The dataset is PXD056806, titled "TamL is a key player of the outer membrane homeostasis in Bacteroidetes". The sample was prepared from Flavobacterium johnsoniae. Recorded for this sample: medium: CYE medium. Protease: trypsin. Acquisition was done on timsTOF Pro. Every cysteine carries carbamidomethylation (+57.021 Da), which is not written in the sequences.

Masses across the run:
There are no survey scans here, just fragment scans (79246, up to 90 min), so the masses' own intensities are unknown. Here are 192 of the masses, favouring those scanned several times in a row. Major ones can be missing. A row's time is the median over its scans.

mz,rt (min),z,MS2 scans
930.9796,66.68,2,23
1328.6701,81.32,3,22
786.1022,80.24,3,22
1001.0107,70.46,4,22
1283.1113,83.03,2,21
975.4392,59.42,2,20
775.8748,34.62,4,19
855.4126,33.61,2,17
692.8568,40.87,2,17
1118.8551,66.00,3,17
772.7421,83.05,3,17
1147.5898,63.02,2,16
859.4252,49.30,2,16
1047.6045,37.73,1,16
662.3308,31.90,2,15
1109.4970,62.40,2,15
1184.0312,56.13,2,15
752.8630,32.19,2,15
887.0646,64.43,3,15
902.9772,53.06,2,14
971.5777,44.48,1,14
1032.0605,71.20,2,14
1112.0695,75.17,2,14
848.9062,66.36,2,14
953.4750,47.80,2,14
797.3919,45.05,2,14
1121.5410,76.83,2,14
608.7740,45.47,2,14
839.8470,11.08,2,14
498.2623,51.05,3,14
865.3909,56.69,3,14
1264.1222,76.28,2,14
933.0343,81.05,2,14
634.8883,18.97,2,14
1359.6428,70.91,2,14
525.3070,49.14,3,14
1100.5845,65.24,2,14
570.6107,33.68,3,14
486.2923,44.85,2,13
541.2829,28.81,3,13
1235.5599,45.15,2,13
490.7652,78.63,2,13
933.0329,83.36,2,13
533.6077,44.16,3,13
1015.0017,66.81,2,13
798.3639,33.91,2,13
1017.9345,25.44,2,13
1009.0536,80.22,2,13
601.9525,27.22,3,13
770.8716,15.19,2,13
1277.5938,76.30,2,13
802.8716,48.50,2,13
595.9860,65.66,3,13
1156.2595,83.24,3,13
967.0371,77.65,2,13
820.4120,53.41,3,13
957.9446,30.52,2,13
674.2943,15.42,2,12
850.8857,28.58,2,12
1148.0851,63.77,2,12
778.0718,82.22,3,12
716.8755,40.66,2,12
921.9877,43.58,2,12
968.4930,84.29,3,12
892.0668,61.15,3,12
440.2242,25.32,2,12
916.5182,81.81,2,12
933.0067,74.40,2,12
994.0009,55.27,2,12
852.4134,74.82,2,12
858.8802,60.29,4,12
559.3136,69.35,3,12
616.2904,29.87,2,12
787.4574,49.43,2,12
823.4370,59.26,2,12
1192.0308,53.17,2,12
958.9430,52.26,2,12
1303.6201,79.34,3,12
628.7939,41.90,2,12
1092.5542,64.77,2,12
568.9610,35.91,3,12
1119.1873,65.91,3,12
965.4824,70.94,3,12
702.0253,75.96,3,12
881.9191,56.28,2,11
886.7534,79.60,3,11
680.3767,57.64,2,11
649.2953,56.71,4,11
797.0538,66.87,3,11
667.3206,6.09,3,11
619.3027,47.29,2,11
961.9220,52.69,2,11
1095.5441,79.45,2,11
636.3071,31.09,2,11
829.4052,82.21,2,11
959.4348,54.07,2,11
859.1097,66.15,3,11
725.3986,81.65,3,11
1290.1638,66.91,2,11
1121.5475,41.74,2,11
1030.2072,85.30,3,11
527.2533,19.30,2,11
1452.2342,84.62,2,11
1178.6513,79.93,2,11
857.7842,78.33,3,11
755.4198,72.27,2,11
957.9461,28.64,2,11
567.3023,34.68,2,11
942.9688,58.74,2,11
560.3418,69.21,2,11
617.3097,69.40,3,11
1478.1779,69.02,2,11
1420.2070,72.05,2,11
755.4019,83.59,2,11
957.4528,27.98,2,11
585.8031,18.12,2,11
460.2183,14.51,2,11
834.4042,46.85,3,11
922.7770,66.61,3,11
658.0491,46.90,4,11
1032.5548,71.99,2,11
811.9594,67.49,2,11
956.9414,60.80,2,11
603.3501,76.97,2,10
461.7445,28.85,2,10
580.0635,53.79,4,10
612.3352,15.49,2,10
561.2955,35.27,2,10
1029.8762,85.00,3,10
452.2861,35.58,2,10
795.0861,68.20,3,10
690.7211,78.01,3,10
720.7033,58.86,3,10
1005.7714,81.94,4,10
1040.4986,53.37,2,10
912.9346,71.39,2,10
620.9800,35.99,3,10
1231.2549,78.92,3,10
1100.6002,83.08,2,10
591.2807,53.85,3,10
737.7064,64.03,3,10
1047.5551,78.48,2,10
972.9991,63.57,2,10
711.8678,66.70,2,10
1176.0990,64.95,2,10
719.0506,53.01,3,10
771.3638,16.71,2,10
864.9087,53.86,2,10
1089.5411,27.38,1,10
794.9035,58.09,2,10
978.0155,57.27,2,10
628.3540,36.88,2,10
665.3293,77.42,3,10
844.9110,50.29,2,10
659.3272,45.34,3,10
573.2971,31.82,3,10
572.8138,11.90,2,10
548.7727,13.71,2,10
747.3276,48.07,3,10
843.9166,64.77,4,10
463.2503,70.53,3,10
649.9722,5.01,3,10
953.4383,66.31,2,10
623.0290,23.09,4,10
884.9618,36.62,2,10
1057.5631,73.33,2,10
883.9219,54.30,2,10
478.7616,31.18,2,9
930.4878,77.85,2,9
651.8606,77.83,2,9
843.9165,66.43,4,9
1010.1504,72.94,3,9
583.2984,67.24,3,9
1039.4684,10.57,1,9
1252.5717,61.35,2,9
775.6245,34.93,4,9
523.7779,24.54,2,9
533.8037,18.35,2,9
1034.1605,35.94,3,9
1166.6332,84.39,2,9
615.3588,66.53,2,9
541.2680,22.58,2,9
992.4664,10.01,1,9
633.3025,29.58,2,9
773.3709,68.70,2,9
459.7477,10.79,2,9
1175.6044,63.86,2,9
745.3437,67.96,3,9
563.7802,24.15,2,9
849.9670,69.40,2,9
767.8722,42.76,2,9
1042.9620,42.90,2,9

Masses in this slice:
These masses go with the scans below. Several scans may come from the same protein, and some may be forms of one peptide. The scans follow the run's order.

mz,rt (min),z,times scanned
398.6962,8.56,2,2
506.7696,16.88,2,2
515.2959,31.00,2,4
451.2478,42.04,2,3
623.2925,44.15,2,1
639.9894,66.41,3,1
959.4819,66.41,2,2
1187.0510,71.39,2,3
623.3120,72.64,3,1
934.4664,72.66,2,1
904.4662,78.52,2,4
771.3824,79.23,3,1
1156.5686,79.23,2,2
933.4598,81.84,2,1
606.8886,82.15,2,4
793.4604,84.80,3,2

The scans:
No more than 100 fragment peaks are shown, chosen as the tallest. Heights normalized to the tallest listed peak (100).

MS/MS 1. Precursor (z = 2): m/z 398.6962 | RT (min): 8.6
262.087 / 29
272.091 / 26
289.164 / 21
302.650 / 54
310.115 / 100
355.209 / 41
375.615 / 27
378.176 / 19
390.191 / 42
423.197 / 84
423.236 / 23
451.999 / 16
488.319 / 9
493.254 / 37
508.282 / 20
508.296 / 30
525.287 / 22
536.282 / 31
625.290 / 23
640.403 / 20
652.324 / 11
Explained peaks: 390.19 y3
Peptide: FTGTENK (confidence 60%) or other (confidence 40%)

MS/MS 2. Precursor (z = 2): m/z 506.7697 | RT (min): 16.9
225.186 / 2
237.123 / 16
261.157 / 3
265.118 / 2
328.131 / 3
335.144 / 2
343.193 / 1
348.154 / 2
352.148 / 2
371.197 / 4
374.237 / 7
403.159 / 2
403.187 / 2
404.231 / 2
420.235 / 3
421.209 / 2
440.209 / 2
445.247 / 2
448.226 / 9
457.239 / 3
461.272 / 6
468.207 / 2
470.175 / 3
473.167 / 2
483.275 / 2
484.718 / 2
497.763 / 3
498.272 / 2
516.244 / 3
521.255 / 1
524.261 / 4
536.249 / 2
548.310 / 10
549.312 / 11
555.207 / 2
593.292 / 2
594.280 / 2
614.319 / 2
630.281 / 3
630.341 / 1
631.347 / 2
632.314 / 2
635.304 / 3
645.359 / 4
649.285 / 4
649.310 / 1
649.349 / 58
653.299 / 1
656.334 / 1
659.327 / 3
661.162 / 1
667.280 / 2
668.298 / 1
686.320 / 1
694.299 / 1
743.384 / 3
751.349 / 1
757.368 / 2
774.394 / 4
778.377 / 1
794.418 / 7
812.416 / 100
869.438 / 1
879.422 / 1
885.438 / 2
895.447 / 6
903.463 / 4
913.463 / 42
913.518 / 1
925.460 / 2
Explained peaks: 812.42 y7, 649.35 y6, 913.46 y8, 237.12 int TY-CO, 548.31 y5, 448.23 y8-H2O 2+, 794.42 y7-H2O, 374.24 y3, 461.27 y4, 895.45 y8-H2O, 497.76 parent-H2O 2+, 457.24 y8 2+, 261.16 y2, 352.15 int YTS, 632.31 y6-NH3, 265.12 int TY, 631.35 y6-H2O
Peptide: VTYTSSLNK (confidence 99%)

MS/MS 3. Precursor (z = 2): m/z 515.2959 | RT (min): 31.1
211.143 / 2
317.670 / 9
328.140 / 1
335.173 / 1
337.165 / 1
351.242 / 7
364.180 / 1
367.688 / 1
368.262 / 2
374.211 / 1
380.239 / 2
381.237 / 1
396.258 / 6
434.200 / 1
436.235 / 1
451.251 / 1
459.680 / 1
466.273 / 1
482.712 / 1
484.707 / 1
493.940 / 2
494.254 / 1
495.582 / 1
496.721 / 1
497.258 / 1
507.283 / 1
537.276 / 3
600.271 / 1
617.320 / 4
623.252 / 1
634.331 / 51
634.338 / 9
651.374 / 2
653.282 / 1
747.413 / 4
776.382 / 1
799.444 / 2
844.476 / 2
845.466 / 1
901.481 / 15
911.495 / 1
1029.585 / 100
Explained peaks: 1029.59 parent, 634.33 y6, 901.48 y9, 317.67 y6 2+, 396.26 b4, 747.41 y7, 537.28 y5, 844.48 y8, 651.37 b7, 374.21 y7 2+, 451.25 y9 2+, 436.24 y4
Peptide: KGPIPTGFGR (confidence 99%)

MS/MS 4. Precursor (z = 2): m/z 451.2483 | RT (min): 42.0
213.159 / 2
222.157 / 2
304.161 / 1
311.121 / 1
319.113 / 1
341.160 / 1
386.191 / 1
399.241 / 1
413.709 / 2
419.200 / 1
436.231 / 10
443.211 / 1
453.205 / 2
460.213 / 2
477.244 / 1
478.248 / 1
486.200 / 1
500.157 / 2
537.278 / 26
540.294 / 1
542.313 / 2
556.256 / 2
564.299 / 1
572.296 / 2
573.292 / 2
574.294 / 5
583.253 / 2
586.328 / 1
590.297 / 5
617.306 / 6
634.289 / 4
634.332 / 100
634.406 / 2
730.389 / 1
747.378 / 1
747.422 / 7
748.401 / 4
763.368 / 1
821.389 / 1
Relative to scan 3, this peptide measures about 128.10 Da lighter. Recurring here: scan 3's y4, y5, y6 and y7.
Explained peaks: 634.33 y6, 537.28 y5, 436.23 y4, 747.42 y7, 617.31 y6-NH3, 419.20 y4-NH3, 730.39 y7-NH3
Peptide: GPIPTGFGR (confidence 99%)

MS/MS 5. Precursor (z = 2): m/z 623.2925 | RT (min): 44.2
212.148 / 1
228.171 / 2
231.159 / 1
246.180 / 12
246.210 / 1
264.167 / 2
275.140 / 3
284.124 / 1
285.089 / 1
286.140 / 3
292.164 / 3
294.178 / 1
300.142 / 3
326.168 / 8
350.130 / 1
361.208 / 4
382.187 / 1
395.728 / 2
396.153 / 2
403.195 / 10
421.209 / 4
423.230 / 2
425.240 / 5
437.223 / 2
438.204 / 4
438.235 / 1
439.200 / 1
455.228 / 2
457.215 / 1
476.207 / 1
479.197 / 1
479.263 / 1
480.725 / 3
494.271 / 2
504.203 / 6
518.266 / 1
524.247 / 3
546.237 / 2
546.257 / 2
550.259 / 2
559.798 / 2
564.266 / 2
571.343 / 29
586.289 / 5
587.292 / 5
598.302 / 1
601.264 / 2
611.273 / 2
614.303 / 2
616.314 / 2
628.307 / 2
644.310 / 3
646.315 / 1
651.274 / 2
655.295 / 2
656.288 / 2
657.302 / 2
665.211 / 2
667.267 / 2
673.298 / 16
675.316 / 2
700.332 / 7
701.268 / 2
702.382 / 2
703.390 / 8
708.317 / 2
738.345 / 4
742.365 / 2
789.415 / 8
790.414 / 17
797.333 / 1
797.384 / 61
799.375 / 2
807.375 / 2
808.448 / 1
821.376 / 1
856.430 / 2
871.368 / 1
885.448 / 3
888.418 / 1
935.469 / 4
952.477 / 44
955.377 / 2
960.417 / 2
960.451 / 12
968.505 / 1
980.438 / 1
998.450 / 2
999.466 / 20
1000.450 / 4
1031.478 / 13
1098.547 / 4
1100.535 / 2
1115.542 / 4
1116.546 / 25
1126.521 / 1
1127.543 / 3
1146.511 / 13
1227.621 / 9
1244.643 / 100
Explained peaks: 797.38 y6, 1146.51 y9, 1031.48 y8, 960.45 y7, 700.33 y5, 586.29 y4, 480.73 y7 2+, 286.14 b3, 651.27 int PNYEF, 423.23 y3, 546.26 b5, 294.18 y2
Peptide: VDAYPNYEFK (confidence 99%)
Likely also present: KYYSMPIDVK (2+), giving 246.18 y2, 292.16 b2, 361.21 y3, 455.23 b3, 571.34 y5, 673.30 b5, 702.38 y6, 789.42 y7, 952.48 y8, 1115.54 y9

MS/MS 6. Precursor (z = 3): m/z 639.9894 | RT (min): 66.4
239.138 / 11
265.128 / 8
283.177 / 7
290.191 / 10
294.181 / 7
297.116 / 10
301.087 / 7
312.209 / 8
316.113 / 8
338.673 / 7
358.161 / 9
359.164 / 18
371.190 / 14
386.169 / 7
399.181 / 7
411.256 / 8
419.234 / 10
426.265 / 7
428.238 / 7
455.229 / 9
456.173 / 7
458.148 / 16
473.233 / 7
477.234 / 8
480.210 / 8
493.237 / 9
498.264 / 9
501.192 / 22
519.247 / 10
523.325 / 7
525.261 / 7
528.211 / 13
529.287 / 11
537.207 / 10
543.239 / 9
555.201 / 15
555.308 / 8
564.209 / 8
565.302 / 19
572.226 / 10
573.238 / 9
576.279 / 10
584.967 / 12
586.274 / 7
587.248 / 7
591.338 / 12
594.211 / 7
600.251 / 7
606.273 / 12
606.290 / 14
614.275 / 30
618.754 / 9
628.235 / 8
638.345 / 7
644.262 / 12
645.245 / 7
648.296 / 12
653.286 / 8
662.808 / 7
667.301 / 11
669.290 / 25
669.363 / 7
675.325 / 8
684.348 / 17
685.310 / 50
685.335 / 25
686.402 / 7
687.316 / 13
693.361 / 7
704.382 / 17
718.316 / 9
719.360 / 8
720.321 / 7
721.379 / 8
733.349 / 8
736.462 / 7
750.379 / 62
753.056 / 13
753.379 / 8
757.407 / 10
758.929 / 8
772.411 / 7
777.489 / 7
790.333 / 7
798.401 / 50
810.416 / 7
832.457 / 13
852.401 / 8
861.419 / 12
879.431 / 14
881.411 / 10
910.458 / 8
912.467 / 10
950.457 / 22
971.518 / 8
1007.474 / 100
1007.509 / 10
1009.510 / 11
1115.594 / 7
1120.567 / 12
Explained peaks: 1007.47 y10, 750.38 y7, 685.31 b7, 798.40 b8, 614.28 b6, 950.46 y9, 565.30 y5, 879.43 y8, 371.19 int LGAE, 1120.57 y11, 861.42 y8-H2O, 667.30 b7-H2O, 358.16 b3, 543.24 b5, 733.35 y7-NH3, 316.11 int DEA, 338.67 y6-NH3 2+, 693.36 y6, 386.17 int EANA
Peptide: IDEANAALLGAEGQFEAAK (confidence 99%)

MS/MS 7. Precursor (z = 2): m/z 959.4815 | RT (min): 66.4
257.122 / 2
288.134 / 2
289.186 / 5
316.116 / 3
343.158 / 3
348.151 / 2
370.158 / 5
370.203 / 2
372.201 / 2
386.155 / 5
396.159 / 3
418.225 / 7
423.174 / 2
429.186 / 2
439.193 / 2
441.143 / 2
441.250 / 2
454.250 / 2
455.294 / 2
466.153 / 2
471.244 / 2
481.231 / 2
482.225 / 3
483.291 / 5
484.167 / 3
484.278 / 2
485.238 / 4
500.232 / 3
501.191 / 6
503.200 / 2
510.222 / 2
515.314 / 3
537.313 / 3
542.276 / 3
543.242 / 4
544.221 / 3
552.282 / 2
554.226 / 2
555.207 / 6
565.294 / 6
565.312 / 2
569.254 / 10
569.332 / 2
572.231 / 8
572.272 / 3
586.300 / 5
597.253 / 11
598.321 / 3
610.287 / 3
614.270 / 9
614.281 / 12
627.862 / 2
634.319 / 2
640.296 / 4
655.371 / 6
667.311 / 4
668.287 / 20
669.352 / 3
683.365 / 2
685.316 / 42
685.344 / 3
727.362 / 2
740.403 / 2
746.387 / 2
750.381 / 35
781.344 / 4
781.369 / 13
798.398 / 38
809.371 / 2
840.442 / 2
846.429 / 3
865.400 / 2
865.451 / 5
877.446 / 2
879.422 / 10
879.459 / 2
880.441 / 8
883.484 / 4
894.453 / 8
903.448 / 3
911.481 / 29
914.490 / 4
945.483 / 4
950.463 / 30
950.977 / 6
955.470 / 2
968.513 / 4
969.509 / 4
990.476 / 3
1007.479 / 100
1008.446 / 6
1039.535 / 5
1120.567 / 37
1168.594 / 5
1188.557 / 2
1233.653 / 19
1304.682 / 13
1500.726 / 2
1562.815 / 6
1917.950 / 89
Same neutral mass as scan 6, at another charge and at about the same time. The peaks in common include scan 6's b7, b8, y5, y7, y8, y9, y10 and y11.
Explained peaks: 1007.48 y10, 1917.95 parent, 685.32 b7, 798.40 b8, 1120.57 y11, 750.38 y7, 950.46 y9, 911.48 b9, 668.29 b7-NH3, 1233.65 y12, 1304.68 y13, 781.37 b8-NH3, 614.28 b6, 597.25 b6-NH3, 879.42 y8, 894.45 b9-NH3, 418.23 y4, 950.98 parent-NH3 2+, 565.29 y5, 289.19 y3, 1039.54 b11, 1168.59 b12, 969.51 b10 isotope, 883.48 a9, 968.51 b10, 543.24 b5, 667.31 b7-H2O, 316.12 int DEA, 552.28 y11-NH3 2+, 1500.73 b15
Peptide: IDEANAALLGAEGQFEAAK (confidence 99%)

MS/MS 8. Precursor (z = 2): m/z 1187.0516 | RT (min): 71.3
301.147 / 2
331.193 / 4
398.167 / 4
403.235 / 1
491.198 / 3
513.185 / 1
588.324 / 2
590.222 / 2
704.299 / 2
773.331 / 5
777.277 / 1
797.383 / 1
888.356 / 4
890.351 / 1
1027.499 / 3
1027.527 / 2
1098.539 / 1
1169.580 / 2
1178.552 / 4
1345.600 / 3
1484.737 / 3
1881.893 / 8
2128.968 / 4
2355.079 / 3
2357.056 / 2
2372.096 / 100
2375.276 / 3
Explained peaks: no assignments
Peptide: not identified
Part of the spectrum fits: LMMDPNADPFAAAPVDENAAPSK (2+), giving 491.20 b4, 773.33 b7, 888.36 b8, 1027.50 y10, 1098.54 y11, 1169.58 y12, 1345.60 b13, 1484.74 y15, 1881.89 y19

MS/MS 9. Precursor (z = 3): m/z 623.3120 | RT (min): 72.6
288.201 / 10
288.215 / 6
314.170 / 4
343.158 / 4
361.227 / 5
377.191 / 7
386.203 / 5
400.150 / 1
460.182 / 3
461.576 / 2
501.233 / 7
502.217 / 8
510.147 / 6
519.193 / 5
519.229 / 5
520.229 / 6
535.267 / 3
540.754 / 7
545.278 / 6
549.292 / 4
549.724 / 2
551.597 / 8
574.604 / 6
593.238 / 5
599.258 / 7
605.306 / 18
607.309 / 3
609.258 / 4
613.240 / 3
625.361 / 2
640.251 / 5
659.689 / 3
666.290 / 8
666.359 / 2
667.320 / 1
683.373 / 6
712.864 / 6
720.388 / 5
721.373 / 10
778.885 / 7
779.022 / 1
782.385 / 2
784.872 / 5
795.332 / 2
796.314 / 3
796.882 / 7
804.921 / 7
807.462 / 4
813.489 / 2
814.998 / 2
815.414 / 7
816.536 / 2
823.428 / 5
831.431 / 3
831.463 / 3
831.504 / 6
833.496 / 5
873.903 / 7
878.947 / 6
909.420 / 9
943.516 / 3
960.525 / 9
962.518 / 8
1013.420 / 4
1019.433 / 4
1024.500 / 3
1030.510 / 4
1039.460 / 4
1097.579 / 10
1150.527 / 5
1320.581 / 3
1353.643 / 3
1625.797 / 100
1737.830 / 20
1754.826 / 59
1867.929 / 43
Explained peaks: 1625.80 y14, 1754.83 y15, 1867.93 parent, 1737.83 y15-NH3, 605.31 y5, 1097.58 y9, 288.20 y2, 960.53 y8, 1150.53 b10, 519.23 b9 2+, 386.20 y3-NH3, 640.25 b6-H2O, 343.16 int DNL, 314.17 b3, 549.29 y9 2+, 1019.43 b9-H2O, 831.46 y7
Peptide: IEADDNLHEIIAMDLR (confidence 99%)

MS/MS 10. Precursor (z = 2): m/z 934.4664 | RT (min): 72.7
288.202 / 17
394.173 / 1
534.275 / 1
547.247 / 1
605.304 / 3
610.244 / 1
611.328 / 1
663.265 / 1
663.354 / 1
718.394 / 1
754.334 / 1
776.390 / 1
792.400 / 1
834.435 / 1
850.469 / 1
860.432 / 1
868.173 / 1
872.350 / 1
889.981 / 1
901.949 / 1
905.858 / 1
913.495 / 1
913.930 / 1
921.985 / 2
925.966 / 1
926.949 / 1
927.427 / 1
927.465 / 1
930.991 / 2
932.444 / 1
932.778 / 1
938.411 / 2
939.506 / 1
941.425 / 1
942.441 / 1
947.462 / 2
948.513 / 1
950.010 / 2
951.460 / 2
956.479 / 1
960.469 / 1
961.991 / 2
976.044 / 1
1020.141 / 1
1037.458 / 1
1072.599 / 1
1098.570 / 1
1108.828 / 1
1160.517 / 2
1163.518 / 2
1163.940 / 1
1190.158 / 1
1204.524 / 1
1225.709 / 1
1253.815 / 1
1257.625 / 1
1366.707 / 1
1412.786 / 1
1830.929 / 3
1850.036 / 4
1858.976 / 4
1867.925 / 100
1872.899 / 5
Explained peaks: 1867.93 parent, 288.20 y2, 605.30 y5, 754.33 b7-NH3, 718.39 y6, 1037.46 b9, 925.97 parent-NH3 2+, 534.28 y4
Peptide: IEADDNLHEIIAMDLR (confidence 90%)

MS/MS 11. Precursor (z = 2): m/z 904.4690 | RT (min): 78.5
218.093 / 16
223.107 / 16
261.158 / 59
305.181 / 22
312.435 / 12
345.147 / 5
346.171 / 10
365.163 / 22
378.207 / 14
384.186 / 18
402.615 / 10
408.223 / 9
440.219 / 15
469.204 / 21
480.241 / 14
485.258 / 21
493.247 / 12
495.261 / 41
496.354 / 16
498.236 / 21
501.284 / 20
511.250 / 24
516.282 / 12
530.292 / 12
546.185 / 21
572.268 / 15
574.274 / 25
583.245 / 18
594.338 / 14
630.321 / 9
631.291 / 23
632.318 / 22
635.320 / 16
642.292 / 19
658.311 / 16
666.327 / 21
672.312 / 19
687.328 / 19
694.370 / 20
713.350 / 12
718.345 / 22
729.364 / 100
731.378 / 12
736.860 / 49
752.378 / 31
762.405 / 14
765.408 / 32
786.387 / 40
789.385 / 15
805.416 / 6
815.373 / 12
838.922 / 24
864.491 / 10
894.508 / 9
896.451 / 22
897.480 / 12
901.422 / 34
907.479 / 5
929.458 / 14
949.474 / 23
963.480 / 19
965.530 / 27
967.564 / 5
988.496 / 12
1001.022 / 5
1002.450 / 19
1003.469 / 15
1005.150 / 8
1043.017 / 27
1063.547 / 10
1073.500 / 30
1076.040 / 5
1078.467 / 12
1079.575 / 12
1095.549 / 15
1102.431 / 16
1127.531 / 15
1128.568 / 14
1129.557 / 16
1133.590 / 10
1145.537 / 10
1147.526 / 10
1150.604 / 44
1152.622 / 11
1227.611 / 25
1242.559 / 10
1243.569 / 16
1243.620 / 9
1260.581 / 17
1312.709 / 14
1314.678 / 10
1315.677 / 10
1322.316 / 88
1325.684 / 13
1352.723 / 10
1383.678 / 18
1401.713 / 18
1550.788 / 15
Explained peaks: 729.36 b6, 261.16 b2, 1150.60 y11, 495.26 b4, 765.41 y7, 965.53 y9, 838.92 y15-H2O 2+, 469.20 int FSYA, 694.37 y6, 1383.68 y13-NH3, 658.31 b5, 480.24 y4, 1079.58 y10, 864.49 y8, 1133.59 y11-NH3, 408.22 b3, 630.32 a5
Peptide: LFFSYANTVATIDFAK (confidence 99%)

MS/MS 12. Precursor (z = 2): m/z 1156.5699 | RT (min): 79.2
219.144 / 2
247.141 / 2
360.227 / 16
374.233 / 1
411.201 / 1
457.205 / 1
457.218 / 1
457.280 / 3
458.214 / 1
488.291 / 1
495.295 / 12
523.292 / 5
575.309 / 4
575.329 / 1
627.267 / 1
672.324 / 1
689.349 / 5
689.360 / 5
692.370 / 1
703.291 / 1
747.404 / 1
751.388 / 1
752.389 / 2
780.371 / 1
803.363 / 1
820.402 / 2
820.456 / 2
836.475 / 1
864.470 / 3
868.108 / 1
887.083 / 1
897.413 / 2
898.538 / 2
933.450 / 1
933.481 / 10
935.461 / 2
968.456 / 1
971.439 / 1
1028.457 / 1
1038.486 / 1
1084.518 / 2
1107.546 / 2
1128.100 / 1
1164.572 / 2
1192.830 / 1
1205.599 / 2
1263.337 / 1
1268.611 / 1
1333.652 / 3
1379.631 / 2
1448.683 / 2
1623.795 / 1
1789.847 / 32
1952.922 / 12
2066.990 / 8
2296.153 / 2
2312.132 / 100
Explained peaks: 2312.13 parent, 1789.85 y16, 360.23 b3, 495.30 a4, 1952.92 y17, 933.48 y8, 689.36 y6, 523.29 b4, 575.31 y5, 1333.65 y12, 864.47 b7, 247.14 b2, 820.40 y7, 1448.68 y13, 1379.63 b12, 374.23 y3, 803.36 y7-NH3, 968.46 y17-NH3 2+, 488.29 y4, 751.39 b6, 672.32 y6-NH3, 836.48 a7, 1623.80 b14
Peptide: VFLYPMLDEDGVLMNSNNLK (confidence 99%)

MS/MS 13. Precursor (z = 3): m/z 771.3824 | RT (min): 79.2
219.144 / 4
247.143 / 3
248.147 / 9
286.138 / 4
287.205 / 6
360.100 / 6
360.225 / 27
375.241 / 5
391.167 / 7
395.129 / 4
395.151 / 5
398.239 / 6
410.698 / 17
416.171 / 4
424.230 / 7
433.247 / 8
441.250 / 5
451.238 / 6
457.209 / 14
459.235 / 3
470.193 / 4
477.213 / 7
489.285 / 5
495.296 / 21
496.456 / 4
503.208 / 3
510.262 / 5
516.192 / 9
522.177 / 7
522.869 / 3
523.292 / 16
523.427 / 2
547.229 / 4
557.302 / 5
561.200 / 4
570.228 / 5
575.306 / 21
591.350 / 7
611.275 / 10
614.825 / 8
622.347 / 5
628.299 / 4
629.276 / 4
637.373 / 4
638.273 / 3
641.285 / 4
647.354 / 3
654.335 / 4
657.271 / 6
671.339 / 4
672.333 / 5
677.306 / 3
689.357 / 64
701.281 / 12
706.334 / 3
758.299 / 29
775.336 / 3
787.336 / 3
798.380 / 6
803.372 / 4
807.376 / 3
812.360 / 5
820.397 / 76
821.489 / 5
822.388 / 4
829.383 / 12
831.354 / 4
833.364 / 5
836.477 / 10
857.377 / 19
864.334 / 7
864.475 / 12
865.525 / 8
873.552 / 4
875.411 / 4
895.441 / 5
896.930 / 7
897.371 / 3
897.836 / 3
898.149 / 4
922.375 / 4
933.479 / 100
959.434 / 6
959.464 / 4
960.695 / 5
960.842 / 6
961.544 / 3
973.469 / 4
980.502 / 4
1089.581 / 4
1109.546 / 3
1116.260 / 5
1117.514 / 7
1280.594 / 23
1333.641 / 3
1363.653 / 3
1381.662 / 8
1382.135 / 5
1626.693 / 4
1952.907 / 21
The same neutral mass as scan 12, at another charge and at about the same time. Recurring here: that scan's b4, b7, y5, y6, y7, y8, y12 and y17.
Explained peaks: 933.48 y8, 820.40 y7, 689.36 y6, 360.23 b3, 1280.59 b11, 495.30 a4, 575.31 y5, 1952.91 y17, 410.70 y7 2+, 523.29 b4, 457.21 int PMLD, 701.28 int PMLDED, 864.48 b7, 836.48 a7, 895.44 y16 2+, 557.30 y5-H2O, 672.33 y6-NH3, 1089.58 y10, 671.34 y6-H2O, 803.37 y7-NH3, 247.14 b2, 1333.64 y12
Peptide: VFLYPMLDEDGVLMNSNNLK (confidence 99%)

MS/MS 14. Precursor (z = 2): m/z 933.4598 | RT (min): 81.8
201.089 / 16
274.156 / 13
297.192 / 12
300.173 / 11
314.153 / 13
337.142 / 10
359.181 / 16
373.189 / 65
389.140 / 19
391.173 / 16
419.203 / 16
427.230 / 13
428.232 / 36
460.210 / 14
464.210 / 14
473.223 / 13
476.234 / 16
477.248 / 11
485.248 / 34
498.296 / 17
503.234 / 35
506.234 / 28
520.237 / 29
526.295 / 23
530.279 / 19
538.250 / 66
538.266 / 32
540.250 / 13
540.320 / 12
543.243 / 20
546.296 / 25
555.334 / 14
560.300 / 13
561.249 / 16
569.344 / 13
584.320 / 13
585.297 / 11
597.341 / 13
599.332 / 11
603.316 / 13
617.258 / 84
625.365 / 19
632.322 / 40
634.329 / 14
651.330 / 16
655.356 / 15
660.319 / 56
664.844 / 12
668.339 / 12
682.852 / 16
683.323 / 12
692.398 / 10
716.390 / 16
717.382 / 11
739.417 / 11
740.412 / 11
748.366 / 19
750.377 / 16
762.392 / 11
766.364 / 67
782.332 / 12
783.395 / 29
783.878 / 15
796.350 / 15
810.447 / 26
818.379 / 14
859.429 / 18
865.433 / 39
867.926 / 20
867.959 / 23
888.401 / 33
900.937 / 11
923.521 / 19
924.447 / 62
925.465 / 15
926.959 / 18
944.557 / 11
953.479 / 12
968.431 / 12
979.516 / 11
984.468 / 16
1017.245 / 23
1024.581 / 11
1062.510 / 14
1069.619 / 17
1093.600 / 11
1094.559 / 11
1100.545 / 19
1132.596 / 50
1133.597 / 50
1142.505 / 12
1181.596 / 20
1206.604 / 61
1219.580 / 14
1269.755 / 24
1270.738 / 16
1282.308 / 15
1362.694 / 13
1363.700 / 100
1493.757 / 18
Explained peaks: 766.36 y6, 538.25 y4, 373.19 b4, 924.45 parent-H2O 2+, 1206.60 y10, 660.32 b7, 632.32 a7, 865.43 y7, 888.40 b9, 538.27 y9-NH3 2+, 520.24 y4-H2O, 867.93 y16 2+, 543.24 b6-H2O, 748.37 y6-H2O, 1100.55 b11, 1493.76 y13, 859.43 y16-NH3 2+, 561.25 b6, 651.33 y5, 984.47 b10-NH3, 1362.69 y12, 274.16 a3
Peptide: MGLAMGVNNLVDIFDEK (confidence 99%)

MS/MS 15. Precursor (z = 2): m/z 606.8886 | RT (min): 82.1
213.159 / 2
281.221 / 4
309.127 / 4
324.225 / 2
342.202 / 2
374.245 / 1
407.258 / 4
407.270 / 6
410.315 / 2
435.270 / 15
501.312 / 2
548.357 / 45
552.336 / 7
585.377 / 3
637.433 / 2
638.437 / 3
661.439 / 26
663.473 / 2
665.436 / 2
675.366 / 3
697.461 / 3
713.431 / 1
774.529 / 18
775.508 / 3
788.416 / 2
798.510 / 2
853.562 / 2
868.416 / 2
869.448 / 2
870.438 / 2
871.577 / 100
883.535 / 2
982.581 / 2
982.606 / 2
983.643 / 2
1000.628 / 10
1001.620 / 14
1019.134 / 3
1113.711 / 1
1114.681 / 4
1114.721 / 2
Explained peaks: 871.58 y7, 548.36 y4, 661.44 y5, 774.53 y6, 435.27 y3, 1000.63 y8, 552.34 b5, 697.46 int PLIIFI, 342.20 b3, 982.61 y8-H2O, 213.16 b2, 665.44 b6, 637.43 a6, 1114.72 y9 isotope, 374.25 int IIF, 1113.71 y9
Peptide: VLEPLIIFIR (confidence 99%)

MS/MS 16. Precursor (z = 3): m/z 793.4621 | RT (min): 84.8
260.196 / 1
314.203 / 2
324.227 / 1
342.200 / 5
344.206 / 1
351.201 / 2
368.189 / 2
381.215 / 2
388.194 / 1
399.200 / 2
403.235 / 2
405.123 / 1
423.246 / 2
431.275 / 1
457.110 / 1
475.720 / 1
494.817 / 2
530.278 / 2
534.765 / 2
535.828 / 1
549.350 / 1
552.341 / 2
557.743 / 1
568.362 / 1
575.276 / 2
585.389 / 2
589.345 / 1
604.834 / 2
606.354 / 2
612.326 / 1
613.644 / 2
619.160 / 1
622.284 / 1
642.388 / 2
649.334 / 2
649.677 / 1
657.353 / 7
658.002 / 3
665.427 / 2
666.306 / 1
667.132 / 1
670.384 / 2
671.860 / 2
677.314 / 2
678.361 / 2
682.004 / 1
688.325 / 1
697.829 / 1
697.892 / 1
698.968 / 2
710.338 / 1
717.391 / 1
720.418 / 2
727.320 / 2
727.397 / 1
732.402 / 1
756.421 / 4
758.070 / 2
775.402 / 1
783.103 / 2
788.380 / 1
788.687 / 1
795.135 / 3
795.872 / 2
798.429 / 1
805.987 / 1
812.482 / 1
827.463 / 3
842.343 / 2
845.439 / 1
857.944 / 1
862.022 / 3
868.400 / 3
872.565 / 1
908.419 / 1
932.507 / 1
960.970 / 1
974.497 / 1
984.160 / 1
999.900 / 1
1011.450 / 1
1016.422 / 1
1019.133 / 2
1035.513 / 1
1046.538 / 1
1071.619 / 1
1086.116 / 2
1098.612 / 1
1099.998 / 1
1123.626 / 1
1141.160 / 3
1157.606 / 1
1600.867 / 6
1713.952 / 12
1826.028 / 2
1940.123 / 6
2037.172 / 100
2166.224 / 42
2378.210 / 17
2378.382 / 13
Against scan 15, this peptide measures about 1165.60 Da heavier. Recurring here: scan 15's b3, b5 and b6. Moved by the same mass: that scan's y3 to 1600.87 (y14 here), y4 to 1713.95 (y15 here), y6 to 1940.12 (y17 here), y7 to 2037.17 (y18 here), y8 to 2166.22 (y19 here).
Explained peaks: 2037.17 y18, 2166.22 y19, 2378.38 parent, 1713.95 y15, 657.35 y6, 1600.87 y14, 1940.12 y17, 342.20 b3, 756.42 y7, 827.46 y8, 314.20 a3, 665.43 b6, 552.34 b5, 324.23 int PLI, 727.40 y13 2+
Peptide: VLEPLIIFIRDEIAVPNIGEK (confidence 99%)

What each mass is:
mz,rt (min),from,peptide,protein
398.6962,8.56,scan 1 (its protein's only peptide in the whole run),FTGTENK (uncertain),"L-aspartate oxidase (A0A1J7BNK1), if the peptide is right (rests on one peptide)"
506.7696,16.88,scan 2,VTYTSSLNK,Putative auto-transporter adhesin head GIN domain-containing protein (A5FNI5)
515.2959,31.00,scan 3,KGPIPTGFGR,atpB
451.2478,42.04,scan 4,GPIPTGFGR,atpB
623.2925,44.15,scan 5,VDAYPNYEFK,"Membrane fusion protein, multidrug efflux system (A0A1M5JDU9)"
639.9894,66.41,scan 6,IDEANAALLGAEGQFEAAK,"Membrane fusion protein, multidrug efflux system (A0A1M5JDU9)"
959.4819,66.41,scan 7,IDEANAALLGAEGQFEAAK,"Membrane fusion protein, multidrug efflux system (A0A1M5JDU9)"
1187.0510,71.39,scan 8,unassigned,-
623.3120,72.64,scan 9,IEADDNLHEIIAMDLR,Putative auto-transporter adhesin head GIN domain-containing protein (A5FNI5)
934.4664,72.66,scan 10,IEADDNLHEIIAMDLR,Putative auto-transporter adhesin head GIN domain-containing protein (A5FNI5)
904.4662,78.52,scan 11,LFFSYANTVATIDFAK,Nicotinate-nucleotide adenylyltransferase (A5FH54)
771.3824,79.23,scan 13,VFLYPMLDEDGVLMNSNNLK,Nicotinate-nucleotide adenylyltransferase (A5FH54)
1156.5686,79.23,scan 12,VFLYPMLDEDGVLMNSNNLK,Nicotinate-nucleotide adenylyltransferase (A5FH54)
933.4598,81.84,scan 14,MGLAMGVNNLVDIFDEK,Nicotinate-nucleotide adenylyltransferase (A5FH54)
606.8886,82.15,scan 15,VLEPLIIFIR,atpB
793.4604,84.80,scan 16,VLEPLIIFIRDEIAVPNIGEK,atpB

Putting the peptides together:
- Scans 2, 9 and 10: 2 peptides of Putative auto-transporter adhesin head GIN domain-containing protein (Fjoh_0198, A5FNI5). These scans cover residues 77-92 and 114-122 of its 290 residues.
- Scans 3, 4, 15 and 16: 4 peptides of ATP synthase subunit a (atpB, A5FL30). These scans cover residues 186-216 of its 391 residues.
- Scans 5, 6 and 7: 2 peptides of Membrane fusion protein, multidrug efflux system (SAMN05444388_102477, A0A1M5JDU9). These scans cover residues 87-105 and 286-295 of its 359 residues.
- Scans 11, 12, 13 and 14: 3 peptides of Nicotinate-nucleotide adenylyltransferase (Fjoh_2441, A5FH54). These scans cover residues 113-128, 351-367 and 390-409 of its 486 residues.